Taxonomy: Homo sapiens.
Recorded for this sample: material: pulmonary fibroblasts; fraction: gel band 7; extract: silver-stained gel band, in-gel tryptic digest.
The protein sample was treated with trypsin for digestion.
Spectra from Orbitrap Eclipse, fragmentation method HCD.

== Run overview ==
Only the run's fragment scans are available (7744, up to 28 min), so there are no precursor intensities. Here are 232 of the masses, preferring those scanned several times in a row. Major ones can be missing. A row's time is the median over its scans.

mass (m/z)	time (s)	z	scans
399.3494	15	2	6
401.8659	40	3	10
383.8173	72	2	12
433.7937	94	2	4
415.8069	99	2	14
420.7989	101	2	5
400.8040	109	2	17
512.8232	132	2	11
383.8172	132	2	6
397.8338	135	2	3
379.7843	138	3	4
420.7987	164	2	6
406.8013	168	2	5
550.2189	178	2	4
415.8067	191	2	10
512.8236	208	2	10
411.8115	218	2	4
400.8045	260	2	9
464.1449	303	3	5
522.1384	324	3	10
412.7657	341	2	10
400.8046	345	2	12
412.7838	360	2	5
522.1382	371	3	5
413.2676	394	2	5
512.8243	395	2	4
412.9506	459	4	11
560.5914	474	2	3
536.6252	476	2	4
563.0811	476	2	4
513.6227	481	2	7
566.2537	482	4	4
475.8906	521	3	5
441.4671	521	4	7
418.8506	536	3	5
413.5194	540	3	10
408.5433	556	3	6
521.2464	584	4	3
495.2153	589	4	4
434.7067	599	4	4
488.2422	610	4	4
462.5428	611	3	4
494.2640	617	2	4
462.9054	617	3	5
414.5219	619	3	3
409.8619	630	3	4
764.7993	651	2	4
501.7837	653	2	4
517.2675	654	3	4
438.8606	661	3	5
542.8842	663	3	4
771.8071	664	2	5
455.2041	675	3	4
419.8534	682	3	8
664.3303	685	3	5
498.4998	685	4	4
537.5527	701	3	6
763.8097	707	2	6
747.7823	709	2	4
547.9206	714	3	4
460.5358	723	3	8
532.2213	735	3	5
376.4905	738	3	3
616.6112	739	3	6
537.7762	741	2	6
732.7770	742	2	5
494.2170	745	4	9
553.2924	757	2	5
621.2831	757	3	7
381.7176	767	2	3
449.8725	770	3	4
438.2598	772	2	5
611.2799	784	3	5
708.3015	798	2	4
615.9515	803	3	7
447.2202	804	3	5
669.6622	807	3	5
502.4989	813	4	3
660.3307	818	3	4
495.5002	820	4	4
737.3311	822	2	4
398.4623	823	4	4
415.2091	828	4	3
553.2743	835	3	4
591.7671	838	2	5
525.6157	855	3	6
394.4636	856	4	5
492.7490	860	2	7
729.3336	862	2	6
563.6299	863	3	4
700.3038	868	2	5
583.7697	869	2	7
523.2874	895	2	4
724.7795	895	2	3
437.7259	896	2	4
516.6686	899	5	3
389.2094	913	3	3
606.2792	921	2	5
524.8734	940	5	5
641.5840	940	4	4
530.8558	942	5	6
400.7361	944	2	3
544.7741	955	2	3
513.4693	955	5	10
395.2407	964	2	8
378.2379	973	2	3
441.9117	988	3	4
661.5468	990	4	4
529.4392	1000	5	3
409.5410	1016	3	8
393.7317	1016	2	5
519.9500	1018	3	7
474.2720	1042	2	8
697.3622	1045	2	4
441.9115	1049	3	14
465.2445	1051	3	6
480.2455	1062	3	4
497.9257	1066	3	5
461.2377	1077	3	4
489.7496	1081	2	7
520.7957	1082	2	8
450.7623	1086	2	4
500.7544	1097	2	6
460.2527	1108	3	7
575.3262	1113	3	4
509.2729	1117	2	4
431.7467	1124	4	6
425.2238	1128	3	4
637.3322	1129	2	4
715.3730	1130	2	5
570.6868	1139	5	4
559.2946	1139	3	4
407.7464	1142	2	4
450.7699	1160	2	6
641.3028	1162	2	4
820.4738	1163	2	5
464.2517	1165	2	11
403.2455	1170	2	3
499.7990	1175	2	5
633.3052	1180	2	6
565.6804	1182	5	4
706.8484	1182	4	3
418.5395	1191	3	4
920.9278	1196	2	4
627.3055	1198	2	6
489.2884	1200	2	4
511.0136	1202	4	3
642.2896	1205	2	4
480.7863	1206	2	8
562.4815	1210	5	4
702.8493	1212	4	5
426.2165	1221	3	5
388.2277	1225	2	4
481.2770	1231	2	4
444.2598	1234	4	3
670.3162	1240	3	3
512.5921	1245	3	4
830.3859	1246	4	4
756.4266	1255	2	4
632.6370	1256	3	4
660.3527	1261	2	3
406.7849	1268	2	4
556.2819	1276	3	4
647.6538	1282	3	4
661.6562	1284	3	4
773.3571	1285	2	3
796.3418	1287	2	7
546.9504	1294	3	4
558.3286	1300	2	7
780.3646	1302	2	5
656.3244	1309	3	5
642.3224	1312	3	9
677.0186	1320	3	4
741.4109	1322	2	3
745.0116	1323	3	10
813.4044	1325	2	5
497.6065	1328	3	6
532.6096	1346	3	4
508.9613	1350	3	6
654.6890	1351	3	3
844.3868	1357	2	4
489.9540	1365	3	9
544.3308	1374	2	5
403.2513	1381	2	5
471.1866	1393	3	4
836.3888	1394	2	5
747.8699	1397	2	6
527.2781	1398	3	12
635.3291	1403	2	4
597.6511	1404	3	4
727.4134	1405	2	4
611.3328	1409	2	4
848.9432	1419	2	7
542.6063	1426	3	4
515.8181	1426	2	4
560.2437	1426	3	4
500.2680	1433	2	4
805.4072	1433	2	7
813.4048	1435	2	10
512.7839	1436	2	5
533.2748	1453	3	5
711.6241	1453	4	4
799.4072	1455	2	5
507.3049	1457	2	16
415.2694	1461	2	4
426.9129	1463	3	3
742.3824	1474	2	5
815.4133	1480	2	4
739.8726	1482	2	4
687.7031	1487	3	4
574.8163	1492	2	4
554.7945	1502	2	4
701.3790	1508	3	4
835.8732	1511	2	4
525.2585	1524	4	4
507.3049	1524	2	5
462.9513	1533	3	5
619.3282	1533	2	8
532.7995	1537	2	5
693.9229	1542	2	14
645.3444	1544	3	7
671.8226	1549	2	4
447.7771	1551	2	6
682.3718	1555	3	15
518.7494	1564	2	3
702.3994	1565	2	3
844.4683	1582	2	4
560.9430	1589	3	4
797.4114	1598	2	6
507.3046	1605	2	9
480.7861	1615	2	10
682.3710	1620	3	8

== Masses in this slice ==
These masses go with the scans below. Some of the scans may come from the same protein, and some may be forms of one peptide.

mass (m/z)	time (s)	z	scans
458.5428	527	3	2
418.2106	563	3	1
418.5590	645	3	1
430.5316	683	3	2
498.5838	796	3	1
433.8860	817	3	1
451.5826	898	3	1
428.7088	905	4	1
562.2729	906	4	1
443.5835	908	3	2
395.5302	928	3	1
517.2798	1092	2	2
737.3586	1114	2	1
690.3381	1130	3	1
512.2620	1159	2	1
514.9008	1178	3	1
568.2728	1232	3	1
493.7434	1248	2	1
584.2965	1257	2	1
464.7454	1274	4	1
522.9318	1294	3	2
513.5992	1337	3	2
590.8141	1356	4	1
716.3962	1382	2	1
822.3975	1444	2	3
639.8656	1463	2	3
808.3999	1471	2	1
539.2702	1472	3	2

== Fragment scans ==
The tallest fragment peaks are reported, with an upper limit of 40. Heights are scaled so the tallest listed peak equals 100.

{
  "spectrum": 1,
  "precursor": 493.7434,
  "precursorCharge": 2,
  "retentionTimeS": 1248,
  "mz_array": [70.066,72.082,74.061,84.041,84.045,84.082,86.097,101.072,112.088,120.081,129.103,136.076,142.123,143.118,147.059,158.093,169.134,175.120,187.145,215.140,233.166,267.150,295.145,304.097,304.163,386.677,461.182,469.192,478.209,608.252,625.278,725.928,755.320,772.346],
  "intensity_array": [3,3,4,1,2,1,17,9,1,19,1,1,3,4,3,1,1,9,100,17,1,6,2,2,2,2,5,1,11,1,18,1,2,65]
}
Fragment ions: 175.120: y1 | 304.163: y2 | 478.209: y3 | 625.278: y4 | 772.346: y5 | 386.677: y5^2 | 215.140: b2 | 158.093: y1-NH3 | 461.182: y3-NH3 | 608.252: y4-NH3 | 755.320: y5-NH3 | 74.061: a1 | 187.145: a2 | 267.150: internal FF-CO | 295.145: internal FF | 304.097: internal C(pam)E | 469.192: internal FFC(pam) | 84.045: imm. E-H2O | 86.097: imm. L/I | 112.088: imm. R-NH3 | 120.081: imm. F
Peptide matches:
#1 TIFFC(pam)ER (confidence 90%)
From: Cadherin-1 (CDH1, P12830)

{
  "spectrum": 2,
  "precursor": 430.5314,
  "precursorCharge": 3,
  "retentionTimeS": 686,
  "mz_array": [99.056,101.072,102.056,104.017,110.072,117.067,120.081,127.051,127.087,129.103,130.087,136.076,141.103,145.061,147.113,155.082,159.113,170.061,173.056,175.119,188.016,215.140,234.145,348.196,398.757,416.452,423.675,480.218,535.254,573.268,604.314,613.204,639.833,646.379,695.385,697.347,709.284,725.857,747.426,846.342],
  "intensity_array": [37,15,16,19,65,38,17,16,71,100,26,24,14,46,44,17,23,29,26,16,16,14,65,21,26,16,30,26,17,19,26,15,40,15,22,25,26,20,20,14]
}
Fragment ions: no ion series assigned
Peptide matches: no reliable match

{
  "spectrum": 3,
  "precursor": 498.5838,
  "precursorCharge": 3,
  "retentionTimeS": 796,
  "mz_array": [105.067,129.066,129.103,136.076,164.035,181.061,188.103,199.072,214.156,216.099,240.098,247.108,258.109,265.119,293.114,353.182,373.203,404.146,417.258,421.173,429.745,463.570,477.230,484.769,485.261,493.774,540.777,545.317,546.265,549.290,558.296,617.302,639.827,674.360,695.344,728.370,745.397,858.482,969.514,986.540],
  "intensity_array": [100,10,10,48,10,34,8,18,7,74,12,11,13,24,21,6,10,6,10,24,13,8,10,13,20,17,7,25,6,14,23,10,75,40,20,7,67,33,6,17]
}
Fragment ions: 417.258: y3 | 545.317: y4 | 674.360: y5 | 745.397: y6 | 373.203: y6^2 | 858.482: y7 | 429.745: y7^2 | 986.540: y8 | 493.774: y8^2 | 558.296: y9^2 | 639.827: y10^2 | 216.099: b2 | 129.103: y1-H2O | 728.370: y6-NH3 | 969.514: y8-NH3 | 484.769: y8-H2O^2 | 485.261: y8-NH3^2 | 549.290: y9-H2O^2 | 695.344: y11-NH3^2 | 199.072: b2-NH3 | 188.103: a2 | 240.098: internal EQ-H2O | 258.109: internal EQ | 265.119: internal YE-CO | 293.114: internal YE | 421.173: internal QYE | 136.076: imm. Y
Peptide matches:
#1 SQYEQLAEQNRK (confidence 99%)
From: Keratin, type I cytoskeletal 10 (KRT10, P13645) (or a close relative), a common contaminant

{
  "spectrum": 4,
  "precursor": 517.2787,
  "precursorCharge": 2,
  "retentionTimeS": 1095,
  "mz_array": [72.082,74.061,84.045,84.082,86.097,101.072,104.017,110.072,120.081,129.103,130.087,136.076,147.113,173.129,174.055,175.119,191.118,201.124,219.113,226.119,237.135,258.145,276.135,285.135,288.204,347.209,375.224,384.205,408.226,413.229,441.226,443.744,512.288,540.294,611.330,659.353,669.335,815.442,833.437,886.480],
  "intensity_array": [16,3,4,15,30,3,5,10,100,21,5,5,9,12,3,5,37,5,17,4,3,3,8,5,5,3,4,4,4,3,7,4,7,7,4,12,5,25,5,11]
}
Fragment ions: 147.113: y1 | 375.224: y3 | 512.288: y4 | 659.353: y5 | 815.442: y7 | 408.226: y7^2 | 886.480: y8 | 443.744: y8^2 | 219.113: b2 | 276.135: b3 | 129.103: y1-H2O | 130.087: y1-NH3 | 258.145: y2-H2O | 191.118: a2 | 237.135: internal HV | 285.135: internal FH | 384.205: internal VFH | 441.226: internal GVFH | 72.082: imm. V | 84.045: imm. E-H2O | 84.082: imm. K-NH3 | 110.072: imm. H | 120.081: imm. F
Peptide matches:
#1 FAGVFHVEK (confidence 99%)
From: CD44 antigen (CD44, P16070)

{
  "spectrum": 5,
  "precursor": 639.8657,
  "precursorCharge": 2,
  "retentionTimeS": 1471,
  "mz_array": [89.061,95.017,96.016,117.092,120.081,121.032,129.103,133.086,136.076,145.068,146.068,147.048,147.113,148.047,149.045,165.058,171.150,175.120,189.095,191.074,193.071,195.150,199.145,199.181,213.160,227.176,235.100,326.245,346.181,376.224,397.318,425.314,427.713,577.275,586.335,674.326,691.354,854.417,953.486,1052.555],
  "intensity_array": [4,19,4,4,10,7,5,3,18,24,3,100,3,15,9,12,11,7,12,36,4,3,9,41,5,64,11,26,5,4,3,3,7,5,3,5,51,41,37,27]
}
Fragment ions: 175.120: y1 | 691.354: y5 | 346.181: y5^2 | 854.417: y6 | 427.713: y6^2 | 953.486: y7 | 1052.555: y8 | 227.176: b2 | 326.245: b3 | 425.314: b4 | 577.275: y4-NH3 | 674.326: y5-NH3 | 199.181: a2 | 397.318: a4 | 171.150: internal VV-CO | 199.145: internal VV | 213.160: internal LV | 136.076: imm. Y
Peptide matches:
#1 LLVVYPW(kyn)TQR (confidence 85%)
#2 something unlisted (confidence 15%)
From: Hemoglobin subunit beta (HBB, P68871) (or a close relative)

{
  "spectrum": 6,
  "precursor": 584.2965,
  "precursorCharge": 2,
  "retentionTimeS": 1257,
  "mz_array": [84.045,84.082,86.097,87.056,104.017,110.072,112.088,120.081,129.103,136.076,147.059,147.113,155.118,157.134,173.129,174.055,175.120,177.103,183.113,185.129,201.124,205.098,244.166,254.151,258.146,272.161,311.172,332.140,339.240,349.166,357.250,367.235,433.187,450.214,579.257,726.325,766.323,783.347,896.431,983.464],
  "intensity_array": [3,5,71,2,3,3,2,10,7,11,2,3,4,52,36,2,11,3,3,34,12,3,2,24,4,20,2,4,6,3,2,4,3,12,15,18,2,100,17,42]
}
Fragment ions: 175.120: y1 | 349.166: y2 | 450.214: y3 | 579.257: y4 | 726.325: y5 | 783.347: y6 | 896.431: y7 | 983.464: y8 | 185.129: b2 | 272.161: b3 | 332.140: y2-NH3 | 433.187: y3-NH3 | 766.323: y6-NH3 | 254.151: b3-H2O | 367.235: b4-H2O | 157.134: a2 | 244.166: a3 | 173.129: internal LS-CO | 177.103: internal GF-CO | 183.113: internal LS-H2O | 201.124: internal LS | 205.098: internal GF | 258.146: internal SIG | 84.045: imm. E-H2O | 86.097: imm. L/I | 112.088: imm. R-NH3 | 120.081: imm. F
Peptide matches:
#1 ALSIGFETC(pam)R (confidence 90%)
From: CD44 antigen (CD44, P16070)

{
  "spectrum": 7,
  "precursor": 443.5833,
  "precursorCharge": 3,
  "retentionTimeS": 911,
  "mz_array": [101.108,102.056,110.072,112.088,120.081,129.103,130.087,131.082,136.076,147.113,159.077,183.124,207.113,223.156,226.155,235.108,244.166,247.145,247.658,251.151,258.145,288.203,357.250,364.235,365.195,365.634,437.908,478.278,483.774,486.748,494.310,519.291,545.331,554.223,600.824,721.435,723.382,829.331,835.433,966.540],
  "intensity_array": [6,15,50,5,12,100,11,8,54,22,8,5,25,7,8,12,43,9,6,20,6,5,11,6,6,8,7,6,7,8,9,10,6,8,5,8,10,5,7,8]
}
Fragment ions: 147.113: y1 | 244.166: y2 | 357.250: y3 | 494.310: y4 | 247.658: y4^2 | 721.435: y6 | 966.540: y9 | 483.774: y9^2 | 519.291: y10^2 | 600.824: y11^2 | 835.433: b8 | 486.748: b9^2 | 129.103: y1-H2O | 130.087: y1-NH3 | 226.155: y2-H2O | 101.108: a1 | 437.908: p-NH3^3 | 131.082: internal AS-CO | 159.077: internal AS | 207.113: internal YA-CO | 223.156: internal LH-CO | 235.108: internal YA | 251.151: internal LH | 364.235: internal LHL | 365.195: internal NLH | 478.278: internal NLHL | 110.072: imm. H | 136.076: imm. Y
Peptide matches:
#1 KYASSANLHLPK (confidence 99%)
From: Alpha-1-antiproteinase (SERPINA1, P34955, Bos taurus), a common contaminant

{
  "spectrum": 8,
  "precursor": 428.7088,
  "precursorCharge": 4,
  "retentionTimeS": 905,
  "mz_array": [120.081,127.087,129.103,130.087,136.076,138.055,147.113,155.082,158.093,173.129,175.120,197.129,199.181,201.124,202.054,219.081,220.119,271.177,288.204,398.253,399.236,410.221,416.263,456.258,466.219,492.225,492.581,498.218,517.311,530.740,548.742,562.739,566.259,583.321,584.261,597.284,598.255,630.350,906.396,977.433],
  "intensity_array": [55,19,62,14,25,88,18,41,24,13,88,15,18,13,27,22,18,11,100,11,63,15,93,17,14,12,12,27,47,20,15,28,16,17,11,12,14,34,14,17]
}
Fragment ions: 175.120: y1 | 288.204: y2 | 416.263: y3 | 517.311: y4 | 219.081: b2 | 498.218: b8^2 | 562.739: b9^2 | 598.255: b10^2 | 158.093: y1-NH3 | 271.177: y2-NH3 | 398.253: y3-H2O | 399.236: y3-NH3 | 155.082: b2-CH4SO | 120.081: imm. F
Peptide matches:
#1 AM(ox)DDKRFDEATQLR (confidence 99%)
From: ATP-dependent 6-phosphofructokinase, liver type (PFKL, P17858)

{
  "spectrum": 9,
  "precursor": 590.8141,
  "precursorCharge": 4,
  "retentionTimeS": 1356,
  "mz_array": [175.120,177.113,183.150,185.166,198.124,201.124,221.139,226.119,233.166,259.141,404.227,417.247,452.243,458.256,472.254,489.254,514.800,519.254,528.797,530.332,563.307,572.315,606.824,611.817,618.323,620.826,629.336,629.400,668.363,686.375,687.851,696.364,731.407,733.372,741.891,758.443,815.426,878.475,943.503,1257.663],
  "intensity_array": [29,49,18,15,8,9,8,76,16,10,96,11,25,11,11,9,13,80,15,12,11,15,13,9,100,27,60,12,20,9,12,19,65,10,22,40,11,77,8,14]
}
Fragment ions: 175.120: y1 | 404.227: y4 | 519.254: y5 | 618.323: y6 | 731.407: y7 | 878.475: y8 | 943.503: b7 | 472.254: b7^2 | 528.797: b8^2 | 572.315: b9^2 | 1257.663: b10 | 629.336: b10^2 | 452.243: b11^3 | 741.891: b12^2 | 815.426: b13^2 | 259.141: y2-NH3 | 563.307: b9-H2O^2 | 620.826: b10-NH3^2 | 733.372: b12-NH3^2 | 198.124: internal PQ-CO | 201.124: internal LS | 226.119: internal PQ
Peptide matches:
#1 W(diox)KRPTELLSNPQFIVDGATR (confidence 80%)
#2 something unlisted (confidence 20%)
From: Calpain-1 catalytic subunit (CAPN1, P07384), if the peptide is right

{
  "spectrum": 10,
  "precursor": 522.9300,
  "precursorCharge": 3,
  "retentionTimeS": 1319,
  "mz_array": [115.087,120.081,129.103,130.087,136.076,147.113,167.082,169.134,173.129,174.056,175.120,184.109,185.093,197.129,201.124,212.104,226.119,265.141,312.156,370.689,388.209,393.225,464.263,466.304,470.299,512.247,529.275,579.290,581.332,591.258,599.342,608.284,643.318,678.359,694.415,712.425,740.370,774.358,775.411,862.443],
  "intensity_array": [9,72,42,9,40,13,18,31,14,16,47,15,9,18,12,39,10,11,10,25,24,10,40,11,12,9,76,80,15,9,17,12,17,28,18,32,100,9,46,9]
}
Fragment ions: 175.120: y1 | 393.225: y3 | 464.263: y4 | 579.290: y5 | 678.359: y6 | 775.411: y7 | 388.209: y7^2 | 862.443: y8 | 608.284: b4 | 591.258: b4-NH3 | 774.358: b6-H2O | 312.156: internal PVD | 120.081: imm. F
Peptide matches:
#1 W(diox)KNFPSPVDAAFR (confidence 85%)
#2 something unlisted (confidence 15%)
From: Hemopexin (HPX, P02790)

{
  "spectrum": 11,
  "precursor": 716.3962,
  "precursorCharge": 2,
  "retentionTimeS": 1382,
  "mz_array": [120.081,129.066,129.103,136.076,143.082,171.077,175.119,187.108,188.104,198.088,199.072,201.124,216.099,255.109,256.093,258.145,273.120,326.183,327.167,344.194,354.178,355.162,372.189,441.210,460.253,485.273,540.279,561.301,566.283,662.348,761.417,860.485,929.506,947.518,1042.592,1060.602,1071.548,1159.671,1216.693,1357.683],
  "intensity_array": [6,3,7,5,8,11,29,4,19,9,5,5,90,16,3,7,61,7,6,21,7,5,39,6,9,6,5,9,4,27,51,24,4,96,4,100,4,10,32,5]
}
Fragment ions: 175.119: y1 | 460.253: y4 | 561.301: y5 | 662.348: y6 | 761.417: y7 | 860.485: y8 | 947.518: y9 | 1060.602: y10 | 1159.671: y11 | 1216.693: y12 | 216.099: b2 | 273.120: b3 | 372.189: b4 | 485.273: b5 | 929.506: y9-H2O | 1042.592: y10-H2O | 198.088: b2-H2O | 199.072: b2-NH3 | 255.109: b3-H2O | 256.093: b3-NH3 | 354.178: b4-H2O | 355.162: b4-NH3 | 188.104: a2 | 344.194: a4 | 187.108: internal SV | 201.124: internal IS | 258.145: internal TGV
Peptide matches:
#1 NTGVISVVTTGLDR (confidence 99%)
From: Cadherin-1 (CDH1, P12830)

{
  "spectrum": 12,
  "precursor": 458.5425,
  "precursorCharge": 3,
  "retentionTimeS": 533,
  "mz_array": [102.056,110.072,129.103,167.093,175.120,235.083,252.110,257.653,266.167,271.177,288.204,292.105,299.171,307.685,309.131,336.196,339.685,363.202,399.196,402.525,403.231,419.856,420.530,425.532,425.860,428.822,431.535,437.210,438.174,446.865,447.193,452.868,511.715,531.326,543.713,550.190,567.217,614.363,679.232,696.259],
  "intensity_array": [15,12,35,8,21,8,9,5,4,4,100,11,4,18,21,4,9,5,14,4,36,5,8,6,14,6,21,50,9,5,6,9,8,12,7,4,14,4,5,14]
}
Fragment ions: 175.120: y1 | 288.204: y2 | 403.231: y3 | 531.326: y4 | 266.167: y4^2 | 339.685: y5^2 | 420.530: y9^3 | 309.131: b2 | 438.174: b3 | 567.217: b4 | 696.259: b5 | 543.713: b8^2 | 271.177: y2-NH3 | 257.653: y4-NH3^2 | 614.363: y5-CH4SO | 307.685: y5-CH4SO^2 | 292.105: b2-NH3 | 550.190: b4-NH3 | 679.232: b5-NH3 | 437.210: p-CH4SO^3 | 452.868: p-NH3^3 | 102.056: imm. E | 110.072: imm. H
Peptide matches:
#1 NH(cam)EEEM(ox)KDLR (confidence 70%)
#2 something unlisted (confidence 30%)
From: Keratin, type I cytoskeletal 10 (KRT10, P13645) (or a close relative), a common contaminant, if the peptide is right

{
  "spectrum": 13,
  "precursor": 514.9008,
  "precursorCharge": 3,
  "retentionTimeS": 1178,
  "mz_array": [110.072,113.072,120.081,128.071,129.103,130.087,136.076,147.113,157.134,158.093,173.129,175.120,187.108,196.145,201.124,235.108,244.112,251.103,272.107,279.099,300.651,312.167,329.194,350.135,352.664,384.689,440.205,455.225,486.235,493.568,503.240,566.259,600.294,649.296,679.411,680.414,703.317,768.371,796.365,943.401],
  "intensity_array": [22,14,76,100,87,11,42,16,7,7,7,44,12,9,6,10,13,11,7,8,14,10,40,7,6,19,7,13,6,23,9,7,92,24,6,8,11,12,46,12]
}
Fragment ions: 175.120: y1 | 329.194: y3 | 503.240: y4 | 600.294: y5 | 300.651: y5^2 | 486.235: b4 | 649.296: b5 | 796.365: b6 | 943.401: b7 | 158.093: y1-NH3 | 312.167: y3-NH3 | 235.108: b4-NH3^2 | 187.108: a2 | 768.371: a6 | 493.568: p-CH4SO^3 | 244.112: internal PC(pam)-CO | 251.103: internal DY-CO | 272.107: internal PC(pam) | 279.099: internal DY | 120.081: imm. F | 136.076: imm. Y
Peptide matches:
#1 DVRDYFM(ox)PC(pam)PGR (confidence 90%)
From: Hemopexin (HPX, P02790)

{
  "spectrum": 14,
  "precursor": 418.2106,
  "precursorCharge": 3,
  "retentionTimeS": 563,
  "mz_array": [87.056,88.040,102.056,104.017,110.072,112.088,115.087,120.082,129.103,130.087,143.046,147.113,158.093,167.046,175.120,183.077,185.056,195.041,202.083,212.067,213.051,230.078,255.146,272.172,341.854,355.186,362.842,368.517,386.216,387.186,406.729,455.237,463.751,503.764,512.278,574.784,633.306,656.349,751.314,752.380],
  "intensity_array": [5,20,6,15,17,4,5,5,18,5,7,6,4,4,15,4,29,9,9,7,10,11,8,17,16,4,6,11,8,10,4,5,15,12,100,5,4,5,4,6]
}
Fragment ions: 175.120: y1 | 272.172: y2 | 386.216: y3 | 656.349: y6 | 406.729: y7^2 | 463.751: y8^2 | 512.278: y9^2 | 341.854: y9^3 | 230.078: b2 | 158.093: y1-NH3 | 255.146: y2-NH3 | 455.237: y8-NH3^2 | 503.764: y9-NH3^2 | 212.067: b2-H2O | 213.051: b2-NH3 | 751.314: b7-NH3 | 88.040: a1 | 202.083: a2 | 87.056: imm. N | 112.088: imm. R-NH3
Peptide matches:
#1 DNPNRGNVNPR (confidence 99%)
From: Actin-binding protein WASF2 (WASF2, Q9Y6W5)

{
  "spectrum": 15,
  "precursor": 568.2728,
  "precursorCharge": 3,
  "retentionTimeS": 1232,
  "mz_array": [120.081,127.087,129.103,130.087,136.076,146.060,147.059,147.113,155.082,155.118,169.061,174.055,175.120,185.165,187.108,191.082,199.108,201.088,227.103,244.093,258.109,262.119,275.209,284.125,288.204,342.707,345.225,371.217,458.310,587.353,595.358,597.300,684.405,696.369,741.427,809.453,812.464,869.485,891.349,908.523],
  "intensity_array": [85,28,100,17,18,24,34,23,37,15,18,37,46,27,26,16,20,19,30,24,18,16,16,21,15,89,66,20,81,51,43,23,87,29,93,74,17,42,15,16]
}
Fragment ions: 175.120: y1 | 288.204: y2 | 345.225: y3 | 458.310: y4 | 587.353: y5 | 684.405: y6 | 342.707: y6^2 | 741.427: y7 | 371.217: y7^2 | 812.464: y8 | 869.485: y9 | 262.119: b2 | 891.349: b8 | 127.087: internal GP-CO | 155.082: internal GP | 199.108: internal PE-CO | 201.088: internal EA | 227.103: internal PE | 244.093: internal DQ | 258.109: internal QE | 284.125: internal GPE
Peptide matches:
#1 AW(kyn)DQEAEGAGPELGLR (confidence 85%)
#2 something unlisted (confidence 15%)
From: Aldehyde dehydrogenase family 16 member A1 (ALDH16A1, Q8IZ83)

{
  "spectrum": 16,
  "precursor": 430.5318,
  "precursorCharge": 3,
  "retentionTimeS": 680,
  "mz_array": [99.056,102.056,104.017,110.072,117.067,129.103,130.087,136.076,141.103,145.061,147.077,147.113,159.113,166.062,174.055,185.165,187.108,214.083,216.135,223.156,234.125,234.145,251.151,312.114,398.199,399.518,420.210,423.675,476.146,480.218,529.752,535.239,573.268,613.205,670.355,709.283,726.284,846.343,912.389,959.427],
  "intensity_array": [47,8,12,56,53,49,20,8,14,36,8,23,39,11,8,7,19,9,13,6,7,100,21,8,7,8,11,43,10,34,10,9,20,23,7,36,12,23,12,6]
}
Fragment ions: 147.113: y1 | 234.145: y2 | 420.210: y4 | 535.239: y5 | 709.283: y6 | 846.343: y7 | 423.675: y7^2 | 959.427: y8 | 480.218: y8^2 | 529.752: y9^2 | 573.268: y10^2 | 145.061: b2 | 129.103: y1-H2O | 130.087: y1-NH3 | 216.135: y2-H2O | 214.083: b3-H2O | 117.067: a2 | 159.113: internal SV-CO | 187.108: internal SV | 223.156: internal IH-CO | 251.151: internal IH | 312.114: internal HC(pam) | 476.146: internal C(pam)DAD | 110.072: imm. H
Peptide matches:
#1 GSSVIHC(pam)DADSK (confidence 90%)
From: C4b-binding protein alpha chain (C4BPA, P04003)

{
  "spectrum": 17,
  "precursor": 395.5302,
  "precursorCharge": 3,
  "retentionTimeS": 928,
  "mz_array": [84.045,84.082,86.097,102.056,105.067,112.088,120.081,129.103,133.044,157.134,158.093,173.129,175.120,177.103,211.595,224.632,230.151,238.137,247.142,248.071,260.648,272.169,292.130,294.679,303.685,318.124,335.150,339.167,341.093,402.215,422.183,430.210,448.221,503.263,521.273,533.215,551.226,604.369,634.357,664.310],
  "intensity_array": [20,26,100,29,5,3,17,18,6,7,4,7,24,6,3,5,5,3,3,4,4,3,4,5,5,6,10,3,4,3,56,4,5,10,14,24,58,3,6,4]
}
Fragment ions: 175.120: y1 | 335.150: y2 | 422.183: y3 | 211.595: y3^2 | 551.226: y4 | 664.310: y5 | 230.151: b2 | 521.273: b5 | 634.357: b6 | 158.093: y1-NH3 | 318.124: y2-NH3 | 533.215: y4-H2O | 503.263: b5-H2O | 248.071: internal SC(cam) | 292.130: internal GFS | 84.045: imm. E-H2O | 84.082: imm. K-NH3 | 86.097: imm. L/I | 102.056: imm. E | 112.088: imm. R-NH3 | 120.081: imm. F | 133.044: imm. C(cam)
Peptide matches:
#1 TKGFSLESC(cam)R (confidence 98%)
From: Calpain-1 catalytic subunit (CAPN1, P07384)

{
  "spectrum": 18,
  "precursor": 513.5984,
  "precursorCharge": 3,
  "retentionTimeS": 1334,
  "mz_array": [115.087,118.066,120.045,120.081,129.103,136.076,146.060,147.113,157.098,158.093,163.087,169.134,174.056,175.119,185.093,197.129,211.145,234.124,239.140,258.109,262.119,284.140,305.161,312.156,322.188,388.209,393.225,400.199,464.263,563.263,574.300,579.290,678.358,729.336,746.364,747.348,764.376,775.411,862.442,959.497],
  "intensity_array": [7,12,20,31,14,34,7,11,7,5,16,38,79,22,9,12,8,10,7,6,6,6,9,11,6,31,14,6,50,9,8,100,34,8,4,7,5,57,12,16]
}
Compared with scan 10, this peptide measures about 27.99 Da lighter. Shared peaks include scan 10's y1, y3, y4, y5, y6, y7, y7^2 and y8.
Fragment ions: 175.119: y1 | 322.188: y2 | 393.225: y3 | 464.263: y4 | 579.290: y5 | 678.358: y6 | 775.411: y7 | 388.209: y7^2 | 862.442: y8 | 959.497: y9 | 764.376: b6 | 158.093: y1-NH3 | 305.161: y2-NH3 | 563.263: b4-NH3 | 746.364: b6-H2O | 747.348: b6-NH3 | 163.087: a1 | 157.098: internal PS-CO | 169.134: internal PV-CO | 185.093: internal PS | 197.129: internal PV | 234.124: internal NF-CO | 258.109: internal DAA | 262.119: internal NF | 312.156: internal PVD | 120.081: imm. F
Peptide matches:
#1 W(kyn)KNFPSPVDAAFR (confidence 90%)
From: Hemopexin (HPX, P02790)

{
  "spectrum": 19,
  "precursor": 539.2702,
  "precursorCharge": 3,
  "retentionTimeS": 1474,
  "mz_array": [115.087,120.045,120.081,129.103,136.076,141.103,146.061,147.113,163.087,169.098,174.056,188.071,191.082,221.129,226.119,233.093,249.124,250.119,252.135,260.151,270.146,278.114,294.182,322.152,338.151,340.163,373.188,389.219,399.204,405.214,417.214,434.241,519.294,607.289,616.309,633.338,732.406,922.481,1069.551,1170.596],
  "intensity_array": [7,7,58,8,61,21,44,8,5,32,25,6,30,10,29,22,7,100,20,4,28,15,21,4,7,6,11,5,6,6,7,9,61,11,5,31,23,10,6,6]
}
Fragment ions: 147.113: y1 | 294.182: y2 | 519.294: y4 | 260.151: y4^2 | 633.338: y5 | 732.406: y6 | 922.481: y7 | 1069.551: y8 | 1170.596: y9 | 278.114: b2 | 129.103: y1-H2O | 405.214: y3-NH3 | 616.309: y5-NH3 | 250.119: a2 | 141.103: internal PA-CO | 169.098: internal PA | 221.129: internal TF-CO | 226.119: internal PQ | 249.124: internal TF | 252.135: internal PAT-H2O | 270.146: internal PAT | 338.151: internal FW(kyn) | 340.163: internal NPQ | 373.188: internal PQF | 417.214: internal PATF | 607.289: internal PATFW(kyn) | 120.081: imm. F | 136.076: imm. Y
Peptide matches:
#1 NYPATFW(kyn)VNPQFK (confidence 90%)
From: Calpain-1 catalytic subunit (CAPN1, P07384)

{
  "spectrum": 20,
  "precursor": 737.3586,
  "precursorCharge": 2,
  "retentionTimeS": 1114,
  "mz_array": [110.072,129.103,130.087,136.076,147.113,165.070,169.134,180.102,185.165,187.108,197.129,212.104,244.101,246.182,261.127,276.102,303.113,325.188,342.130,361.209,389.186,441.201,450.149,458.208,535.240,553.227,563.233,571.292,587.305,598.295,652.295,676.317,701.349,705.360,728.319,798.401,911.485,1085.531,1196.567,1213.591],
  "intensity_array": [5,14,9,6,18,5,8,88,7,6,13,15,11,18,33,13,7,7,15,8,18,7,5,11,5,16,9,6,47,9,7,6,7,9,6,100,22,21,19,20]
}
Fragment ions: 147.113: y1 | 246.182: y2 | 361.209: y3 | 587.305: y5 | 701.349: y6 | 798.401: y7 | 911.485: y8 | 1085.531: y9 | 1213.591: y10 | 261.127: b2 | 389.186: b3 | 563.233: b4 | 676.317: b5 | 129.103: y1-H2O | 130.087: y1-NH3 | 1196.567: y10-NH3 | 598.295: y10-H2O^2 | 197.129: b2-CH4SO | 325.188: b3-CH4SO | 535.240: a4 | 705.360: p-CH4SO^2 | 212.104: internal PN | 276.102: internal M(ox)Q | 303.113: internal QC(pam) | 342.130: internal PED | 441.201: internal PEDV | 450.149: internal M(ox)QC(pam) | 553.227: internal PNPED | 652.295: internal PNPEDV
Peptide matches:
#1 LM(ox)QC(pam)LPNPEDVK (confidence 90%)
From: C4b-binding protein alpha chain (C4BPA, P04003)

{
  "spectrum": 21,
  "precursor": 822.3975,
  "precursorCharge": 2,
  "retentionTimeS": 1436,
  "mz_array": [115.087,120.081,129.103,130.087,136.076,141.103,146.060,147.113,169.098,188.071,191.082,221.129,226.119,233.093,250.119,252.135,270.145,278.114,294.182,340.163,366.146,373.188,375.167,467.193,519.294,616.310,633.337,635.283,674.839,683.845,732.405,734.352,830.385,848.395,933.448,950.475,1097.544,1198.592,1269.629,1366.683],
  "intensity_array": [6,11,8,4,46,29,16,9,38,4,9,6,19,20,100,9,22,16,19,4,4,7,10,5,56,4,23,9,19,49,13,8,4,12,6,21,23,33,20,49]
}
Compared with scan 19, this peptide measures about 27.99 Da heavier. Recurring here: that scan's b2, y1, y2, y4, y5 and y6. Moved by the same mass: that scan's y7 to 950.475, y8 to 1097.544, y9 to 1198.592.
Fragment ions: 147.113: y1 | 294.182: y2 | 519.294: y4 | 633.337: y5 | 732.405: y6 | 950.475: y7 | 1097.544: y8 | 1198.592: y9 | 1269.629: y10 | 1366.683: y11 | 683.845: y11^2 | 278.114: b2 | 375.167: b3 | 129.103: y1-H2O | 130.087: y1-NH3 | 616.310: y5-NH3 | 933.448: y7-NH3 | 674.839: y11-H2O^2 | 250.119: a2 | 141.103: internal PA-CO | 169.098: internal PA | 226.119: internal PQ | 252.135: internal PAT-H2O | 270.145: internal PAT | 340.163: internal NPQ | 366.146: internal FW(diox) | 373.188: internal PQF | 467.193: internal TFW(diox) | 635.283: internal PATFW(diox) | 734.352: internal PATFW(diox)V | 120.081: imm. F | 136.076: imm. Y
Peptide matches:
#1 NYPATFW(diox)VNPQFK (confidence 90%)
From: Calpain-1 catalytic subunit (CAPN1, P07384)

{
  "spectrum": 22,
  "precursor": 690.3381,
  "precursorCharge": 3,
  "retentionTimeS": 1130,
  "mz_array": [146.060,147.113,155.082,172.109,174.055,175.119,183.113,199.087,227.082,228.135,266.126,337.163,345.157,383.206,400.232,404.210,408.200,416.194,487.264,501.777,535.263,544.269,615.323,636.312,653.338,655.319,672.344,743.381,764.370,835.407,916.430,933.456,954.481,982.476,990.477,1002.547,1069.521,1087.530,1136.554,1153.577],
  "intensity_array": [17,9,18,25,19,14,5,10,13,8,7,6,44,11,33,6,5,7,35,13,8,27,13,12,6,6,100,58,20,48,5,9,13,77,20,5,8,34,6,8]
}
Fragment ions: 175.119: y1 | 400.232: y4 | 487.264: y5 | 615.323: y6 | 672.344: y7 | 743.381: y8 | 933.456: y9 | 990.477: y10 | 1087.530: y11 | 544.269: y11^2 | 228.135: b3 | 636.312: b7 | 764.370: b8 | 835.407: b9 | 982.476: b10 | 1136.554: b12 | 383.206: y4-NH3 | 655.319: y7-NH3 | 916.430: y9-NH3 | 1069.521: y11-H2O | 535.263: y11-H2O^2 | 954.481: a10 | 155.082: internal PG | 266.126: internal HQ | 337.163: internal AHQ | 345.157: internal PGW(kyn) | 408.200: internal AAHQ | 416.194: internal PGW(kyn)A
Peptide matches:
#1 GAVEAAHQAFPGW(kyn)AGQSPGAR (confidence 90%)
From: Aldehyde dehydrogenase family 16 member A1 (ALDH16A1, Q8IZ83)

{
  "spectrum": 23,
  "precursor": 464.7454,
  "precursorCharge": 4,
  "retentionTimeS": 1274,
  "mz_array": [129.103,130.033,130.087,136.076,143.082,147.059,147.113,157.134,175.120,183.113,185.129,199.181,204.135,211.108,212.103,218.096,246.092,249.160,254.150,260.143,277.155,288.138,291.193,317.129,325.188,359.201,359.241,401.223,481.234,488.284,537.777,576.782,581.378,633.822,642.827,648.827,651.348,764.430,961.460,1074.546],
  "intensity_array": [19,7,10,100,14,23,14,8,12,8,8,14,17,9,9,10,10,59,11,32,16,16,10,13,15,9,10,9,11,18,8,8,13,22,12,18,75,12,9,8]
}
Fragment ions: no ion series assigned
Peptide matches: unknown

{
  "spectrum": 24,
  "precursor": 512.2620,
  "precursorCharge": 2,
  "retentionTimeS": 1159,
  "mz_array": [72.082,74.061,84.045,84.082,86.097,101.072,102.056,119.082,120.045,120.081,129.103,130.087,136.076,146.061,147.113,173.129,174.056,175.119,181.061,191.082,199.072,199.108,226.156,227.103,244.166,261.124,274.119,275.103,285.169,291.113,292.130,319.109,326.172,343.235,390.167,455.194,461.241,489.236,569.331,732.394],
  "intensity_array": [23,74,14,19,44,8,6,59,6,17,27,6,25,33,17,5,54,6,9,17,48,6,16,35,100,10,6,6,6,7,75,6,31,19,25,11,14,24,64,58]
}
Fragment ions: 147.113: y1 | 244.166: y2 | 343.235: y3 | 569.331: y5 | 285.169: y5^2 | 732.394: y6 | 292.130: b2 | 455.194: b3 | 129.103: y1-H2O | 130.087: y1-NH3 | 226.156: y2-H2O | 274.119: b2-H2O | 74.061: a1 | 199.108: internal PE-CO | 227.103: internal PE | 261.124: internal YP | 326.172: internal PEV | 390.167: internal YPE | 489.236: internal YPEV | 72.082: imm. V | 84.045: imm. E-H2O | 84.082: imm. K-NH3 | 102.056: imm. E | 136.076: imm. Y
Peptide matches:
#1 TW(kyn)YPEVPK (confidence 90%)
From: C4b-binding protein alpha chain (C4BPA, P04003)

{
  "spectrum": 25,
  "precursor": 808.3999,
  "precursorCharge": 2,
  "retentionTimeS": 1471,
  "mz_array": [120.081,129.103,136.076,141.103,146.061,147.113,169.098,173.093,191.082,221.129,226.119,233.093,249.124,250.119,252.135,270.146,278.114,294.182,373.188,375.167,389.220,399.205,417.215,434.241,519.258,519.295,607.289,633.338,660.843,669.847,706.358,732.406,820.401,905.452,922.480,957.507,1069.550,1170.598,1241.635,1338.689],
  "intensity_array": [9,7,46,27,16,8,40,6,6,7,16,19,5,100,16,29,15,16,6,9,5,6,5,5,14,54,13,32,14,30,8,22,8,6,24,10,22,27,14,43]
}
The same neutral mass as scan 19, in a different charge state and at about the same time. The peaks in common include scan 19's y1, y2, y4, y5, y6, y7, y8 and y9.
Fragment ions: 147.113: y1 | 294.182: y2 | 519.295: y4 | 633.338: y5 | 732.406: y6 | 922.480: y7 | 1069.550: y8 | 1170.598: y9 | 1241.635: y10 | 1338.689: y11 | 669.847: y11^2 | 278.114: b2 | 375.167: b3 | 129.103: y1-H2O | 905.452: y7-NH3 | 660.843: y11-H2O^2 | 250.119: a2 | 141.103: internal PA-CO | 169.098: internal PA | 173.093: internal AT | 221.129: internal TF-CO | 226.119: internal PQ | 249.124: internal TF | 252.135: internal PAT-H2O | 270.146: internal PAT | 373.188: internal PQF | 417.215: internal PATF | 607.289: internal PATFW(kyn) | 706.358: internal PATFW(kyn)V | 120.081: imm. F | 136.076: imm. Y
Peptide matches:
#1 NYPATFW(kyn)VNPQFK (confidence 90%)
From: Calpain-1 catalytic subunit (CAPN1, P07384)

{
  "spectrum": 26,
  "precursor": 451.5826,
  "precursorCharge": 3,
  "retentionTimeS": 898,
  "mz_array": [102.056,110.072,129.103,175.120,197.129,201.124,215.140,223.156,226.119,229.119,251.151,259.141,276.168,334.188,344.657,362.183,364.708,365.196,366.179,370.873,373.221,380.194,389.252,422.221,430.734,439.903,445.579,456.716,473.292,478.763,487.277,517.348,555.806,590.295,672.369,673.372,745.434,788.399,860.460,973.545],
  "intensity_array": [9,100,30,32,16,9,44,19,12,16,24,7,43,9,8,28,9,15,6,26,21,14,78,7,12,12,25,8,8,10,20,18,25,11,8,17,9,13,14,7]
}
Fragment ions: 175.120: y1 | 276.168: y2 | 389.252: y3 | 517.348: y4 | 745.434: y6 | 373.221: y6^2 | 860.460: y7 | 430.734: y7^2 | 973.545: y8 | 487.277: y8^2 | 555.806: y9^2 | 370.873: y9^3 | 380.194: b3 | 259.141: y2-NH3 | 364.708: y6-NH3^2 | 422.221: y7-NH3^2 | 478.763: y8-NH3^2 | 362.183: b3-H2O | 590.295: b5-H2O | 102.056: a1 | 215.140: a2 | 445.579: p-H2O^3 | 201.124: internal LD-CO | 223.156: internal LH-CO | 229.119: internal LD | 251.151: internal LH | 366.179: internal HLD | 110.072: imm. H
Peptide matches:
#1 ELHLDNNKLTR (confidence 99%)
From: Decorin (DCN, P07585)

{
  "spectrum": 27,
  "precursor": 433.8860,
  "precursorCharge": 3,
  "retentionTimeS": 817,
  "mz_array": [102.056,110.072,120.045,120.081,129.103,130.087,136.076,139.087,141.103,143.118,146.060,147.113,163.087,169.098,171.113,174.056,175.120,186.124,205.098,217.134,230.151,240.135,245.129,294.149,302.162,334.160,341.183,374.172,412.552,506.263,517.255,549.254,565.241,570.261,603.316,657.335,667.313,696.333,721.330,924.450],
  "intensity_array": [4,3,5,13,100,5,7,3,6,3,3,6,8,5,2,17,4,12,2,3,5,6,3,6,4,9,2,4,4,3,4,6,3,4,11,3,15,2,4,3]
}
Fragment ions: 147.113: y1 | 294.149: y2 | 570.261: y4 | 667.313: y5 | 334.160: y5^2 | 924.450: y7 | 186.124: b2 | 129.103: y1-H2O | 130.087: y1-NH3 | 230.151: y2-CH4SO | 506.263: y4-CH4SO | 603.316: y5-CH4SO | 302.162: y5-CH4SO^2 | 549.254: y8-NH3^2 | 169.098: b2-NH3 | 412.552: p-CH4SO^3 | 374.172: internal PFE | 102.056: imm. E | 120.081: imm. F
Peptide matches:
#1 GKW(kyn)EKPFEM(ox)K (confidence 90%)
From: Alpha-1-antiproteinase (SERPINA1, P34955, Bos taurus), a common contaminant

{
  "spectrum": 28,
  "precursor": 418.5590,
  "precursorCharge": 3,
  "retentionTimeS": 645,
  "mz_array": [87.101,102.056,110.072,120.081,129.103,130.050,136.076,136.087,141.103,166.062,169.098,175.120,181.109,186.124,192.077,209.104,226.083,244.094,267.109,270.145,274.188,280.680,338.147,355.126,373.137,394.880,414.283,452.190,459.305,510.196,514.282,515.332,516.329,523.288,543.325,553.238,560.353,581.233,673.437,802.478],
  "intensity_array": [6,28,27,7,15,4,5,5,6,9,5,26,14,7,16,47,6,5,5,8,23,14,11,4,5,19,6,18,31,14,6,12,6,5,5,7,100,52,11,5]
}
Fragment ions: 175.120: y1 | 274.188: y2 | 459.305: y3 | 560.353: y4 | 280.680: y4^2 | 673.437: y5 | 802.478: y6 | 523.288: y8^2 | 394.880: y9^3 | 209.104: b2 | 338.147: b3 | 452.190: b4 | 581.233: b5 | 543.325: y4-NH3 | 514.282: y8-H2O^2 | 181.109: a2 | 553.238: a5 | 226.083: internal EN-H2O | 244.094: internal EN | 267.109: internal HE | 355.126: internal ENE-H2O | 373.137: internal ENE | 510.196: internal HENE | 102.056: imm. E | 110.072: imm. H
Peptide matches:
#1 AHENEITK(cam)VR (confidence 90%)
From: Decorin (DCN, P07585)

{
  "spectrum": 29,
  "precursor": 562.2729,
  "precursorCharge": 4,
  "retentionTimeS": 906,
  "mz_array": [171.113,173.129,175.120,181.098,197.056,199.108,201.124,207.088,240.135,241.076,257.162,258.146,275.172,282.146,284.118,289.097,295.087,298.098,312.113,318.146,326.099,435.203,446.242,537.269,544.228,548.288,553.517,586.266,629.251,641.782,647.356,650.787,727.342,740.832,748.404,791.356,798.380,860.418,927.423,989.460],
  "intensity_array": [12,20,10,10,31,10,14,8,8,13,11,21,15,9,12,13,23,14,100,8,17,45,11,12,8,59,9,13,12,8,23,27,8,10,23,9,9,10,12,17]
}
Fragment ions: 275.172: y2 | 435.203: y3 | 548.288: y4 | 647.356: y5 | 748.404: y6 | 312.113: b2 | 629.251: b5 | 586.266: b10^2 | 650.787: b11^2 | 257.162: y2-H2O | 258.146: y2-NH3 | 641.782: b11-H2O^2 | 740.832: b13-H2O^2 | 791.356: b14-H2O^2 | 284.118: a2 | 171.113: internal PT-CO | 173.129: internal TV-CO | 181.098: internal PT-H2O | 199.108: internal PT | 201.124: internal TV | 289.097: internal C(cam)Q | 318.146: internal PGY | 446.242: internal PGYK | 544.228: internal PTTDE
Peptide matches:
#1 C(pam)HPGYKPTTDEPTTVIC(cam)QK (confidence 70%)
#2 something unlisted (confidence 30%)
From: C4b-binding protein alpha chain (C4BPA, P04003), if the peptide is right

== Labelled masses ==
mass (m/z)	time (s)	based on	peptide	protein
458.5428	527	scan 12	NH(cam)EEEM(ox)KDLR (uncertain)	KRT10 (or a close relative), a contaminant, if the peptide is right
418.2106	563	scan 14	DNPNRGNVNPR	WASF2
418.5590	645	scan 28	AHENEITK(cam)VR	DCN
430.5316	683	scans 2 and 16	GSSVIHC(pam)DADSK	C4BPA
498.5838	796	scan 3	SQYEQLAEQNRK	KRT10 (or a close relative), a contaminant
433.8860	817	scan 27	GKW(kyn)EKPFEM(ox)K	SERPINA1 of Bos taurus, a contaminant
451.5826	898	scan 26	ELHLDNNKLTR	DCN
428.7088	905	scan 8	AM(ox)DDKRFDEATQLR	PFKL
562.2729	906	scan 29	C(pam)HPGYKPTTDEPTTVIC(cam)QK (uncertain)	C4BPA, if the peptide is right
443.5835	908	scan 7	KYASSANLHLPK	SERPINA1 of Bos taurus, a contaminant
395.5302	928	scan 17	TKGFSLESC(cam)R	CAPN1
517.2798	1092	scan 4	FAGVFHVEK	CD44
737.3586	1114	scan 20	LM(ox)QC(pam)LPNPEDVK	C4BPA
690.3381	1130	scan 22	GAVEAAHQAFPGW(kyn)AGQSPGAR	ALDH16A1
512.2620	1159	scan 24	TW(kyn)YPEVPK	C4BPA
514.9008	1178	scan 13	DVRDYFM(ox)PC(pam)PGR	HPX
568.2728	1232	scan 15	AW(kyn)DQEAEGAGPELGLR	ALDH16A1
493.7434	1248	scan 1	TIFFC(pam)ER	CDH1
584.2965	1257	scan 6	ALSIGFETC(pam)R	CD44
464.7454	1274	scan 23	unassigned	-
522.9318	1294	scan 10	W(diox)KNFPSPVDAAFR	HPX
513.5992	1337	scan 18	W(kyn)KNFPSPVDAAFR	HPX
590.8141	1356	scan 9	W(diox)KRPTELLSNPQFIVDGATR (uncertain)	CAPN1, if the peptide is right
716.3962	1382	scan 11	NTGVISVVTTGLDR	CDH1
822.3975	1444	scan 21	NYPATFW(diox)VNPQFK	CAPN1
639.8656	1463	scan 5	LLVVYPW(kyn)TQR	HBB (or a close relative)
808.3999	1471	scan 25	NYPATFW(kyn)VNPQFK	CAPN1
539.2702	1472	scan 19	NYPATFW(kyn)VNPQFK	CAPN1

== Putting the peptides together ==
- Scans 1 and 11: 2 peptides of Cadherin-1 (CDH1, P12830). These scans cover residues 322-335 and 599-605 of its 882 residues.
- Scans 4 and 6: 2 peptides of CD44 antigen (CD44, P16070). These scans cover residues 30-38 and 69-78 of its 742 residues.
- Scans 7 and 27: 2 peptides of Alpha-1-antiproteinase (SERPINA1, P34955, Bos taurus), a common contaminant. These scans cover residues 214-223 and 301-312 of its 416 residues.
- Scans 10, 13 and 18: 2 peptides of Hemopexin (HPX, P02790). These scans cover residues 90-102 and 223-234 of its 462 residues.
- Scans 15 and 22: 2 peptides of Aldehyde dehydrogenase family 16 member A1 (ALDH16A1, Q8IZ83). These scans cover residues 568-588 and 774-789 of its 802 residues.
- Scans 16, 20 and 24: 3 peptides of C4b-binding protein alpha chain (C4BPA, P04003). These scans cover residues 275-286, 530-537 and 555-566 of its 597 residues. Scan 29 may belong here too.
- Scans 17, 19, 21 and 25: 2 peptides of Calpain-1 catalytic subunit (CAPN1, P07384). These scans cover residues 386-398 and 582-591 of its 714 residues. Scan 9 may belong here too.
- Scans 26 and 28: 2 peptides of Decorin (DCN, P07585). These scans cover residues 157-166 and 273-283 of its 359 residues.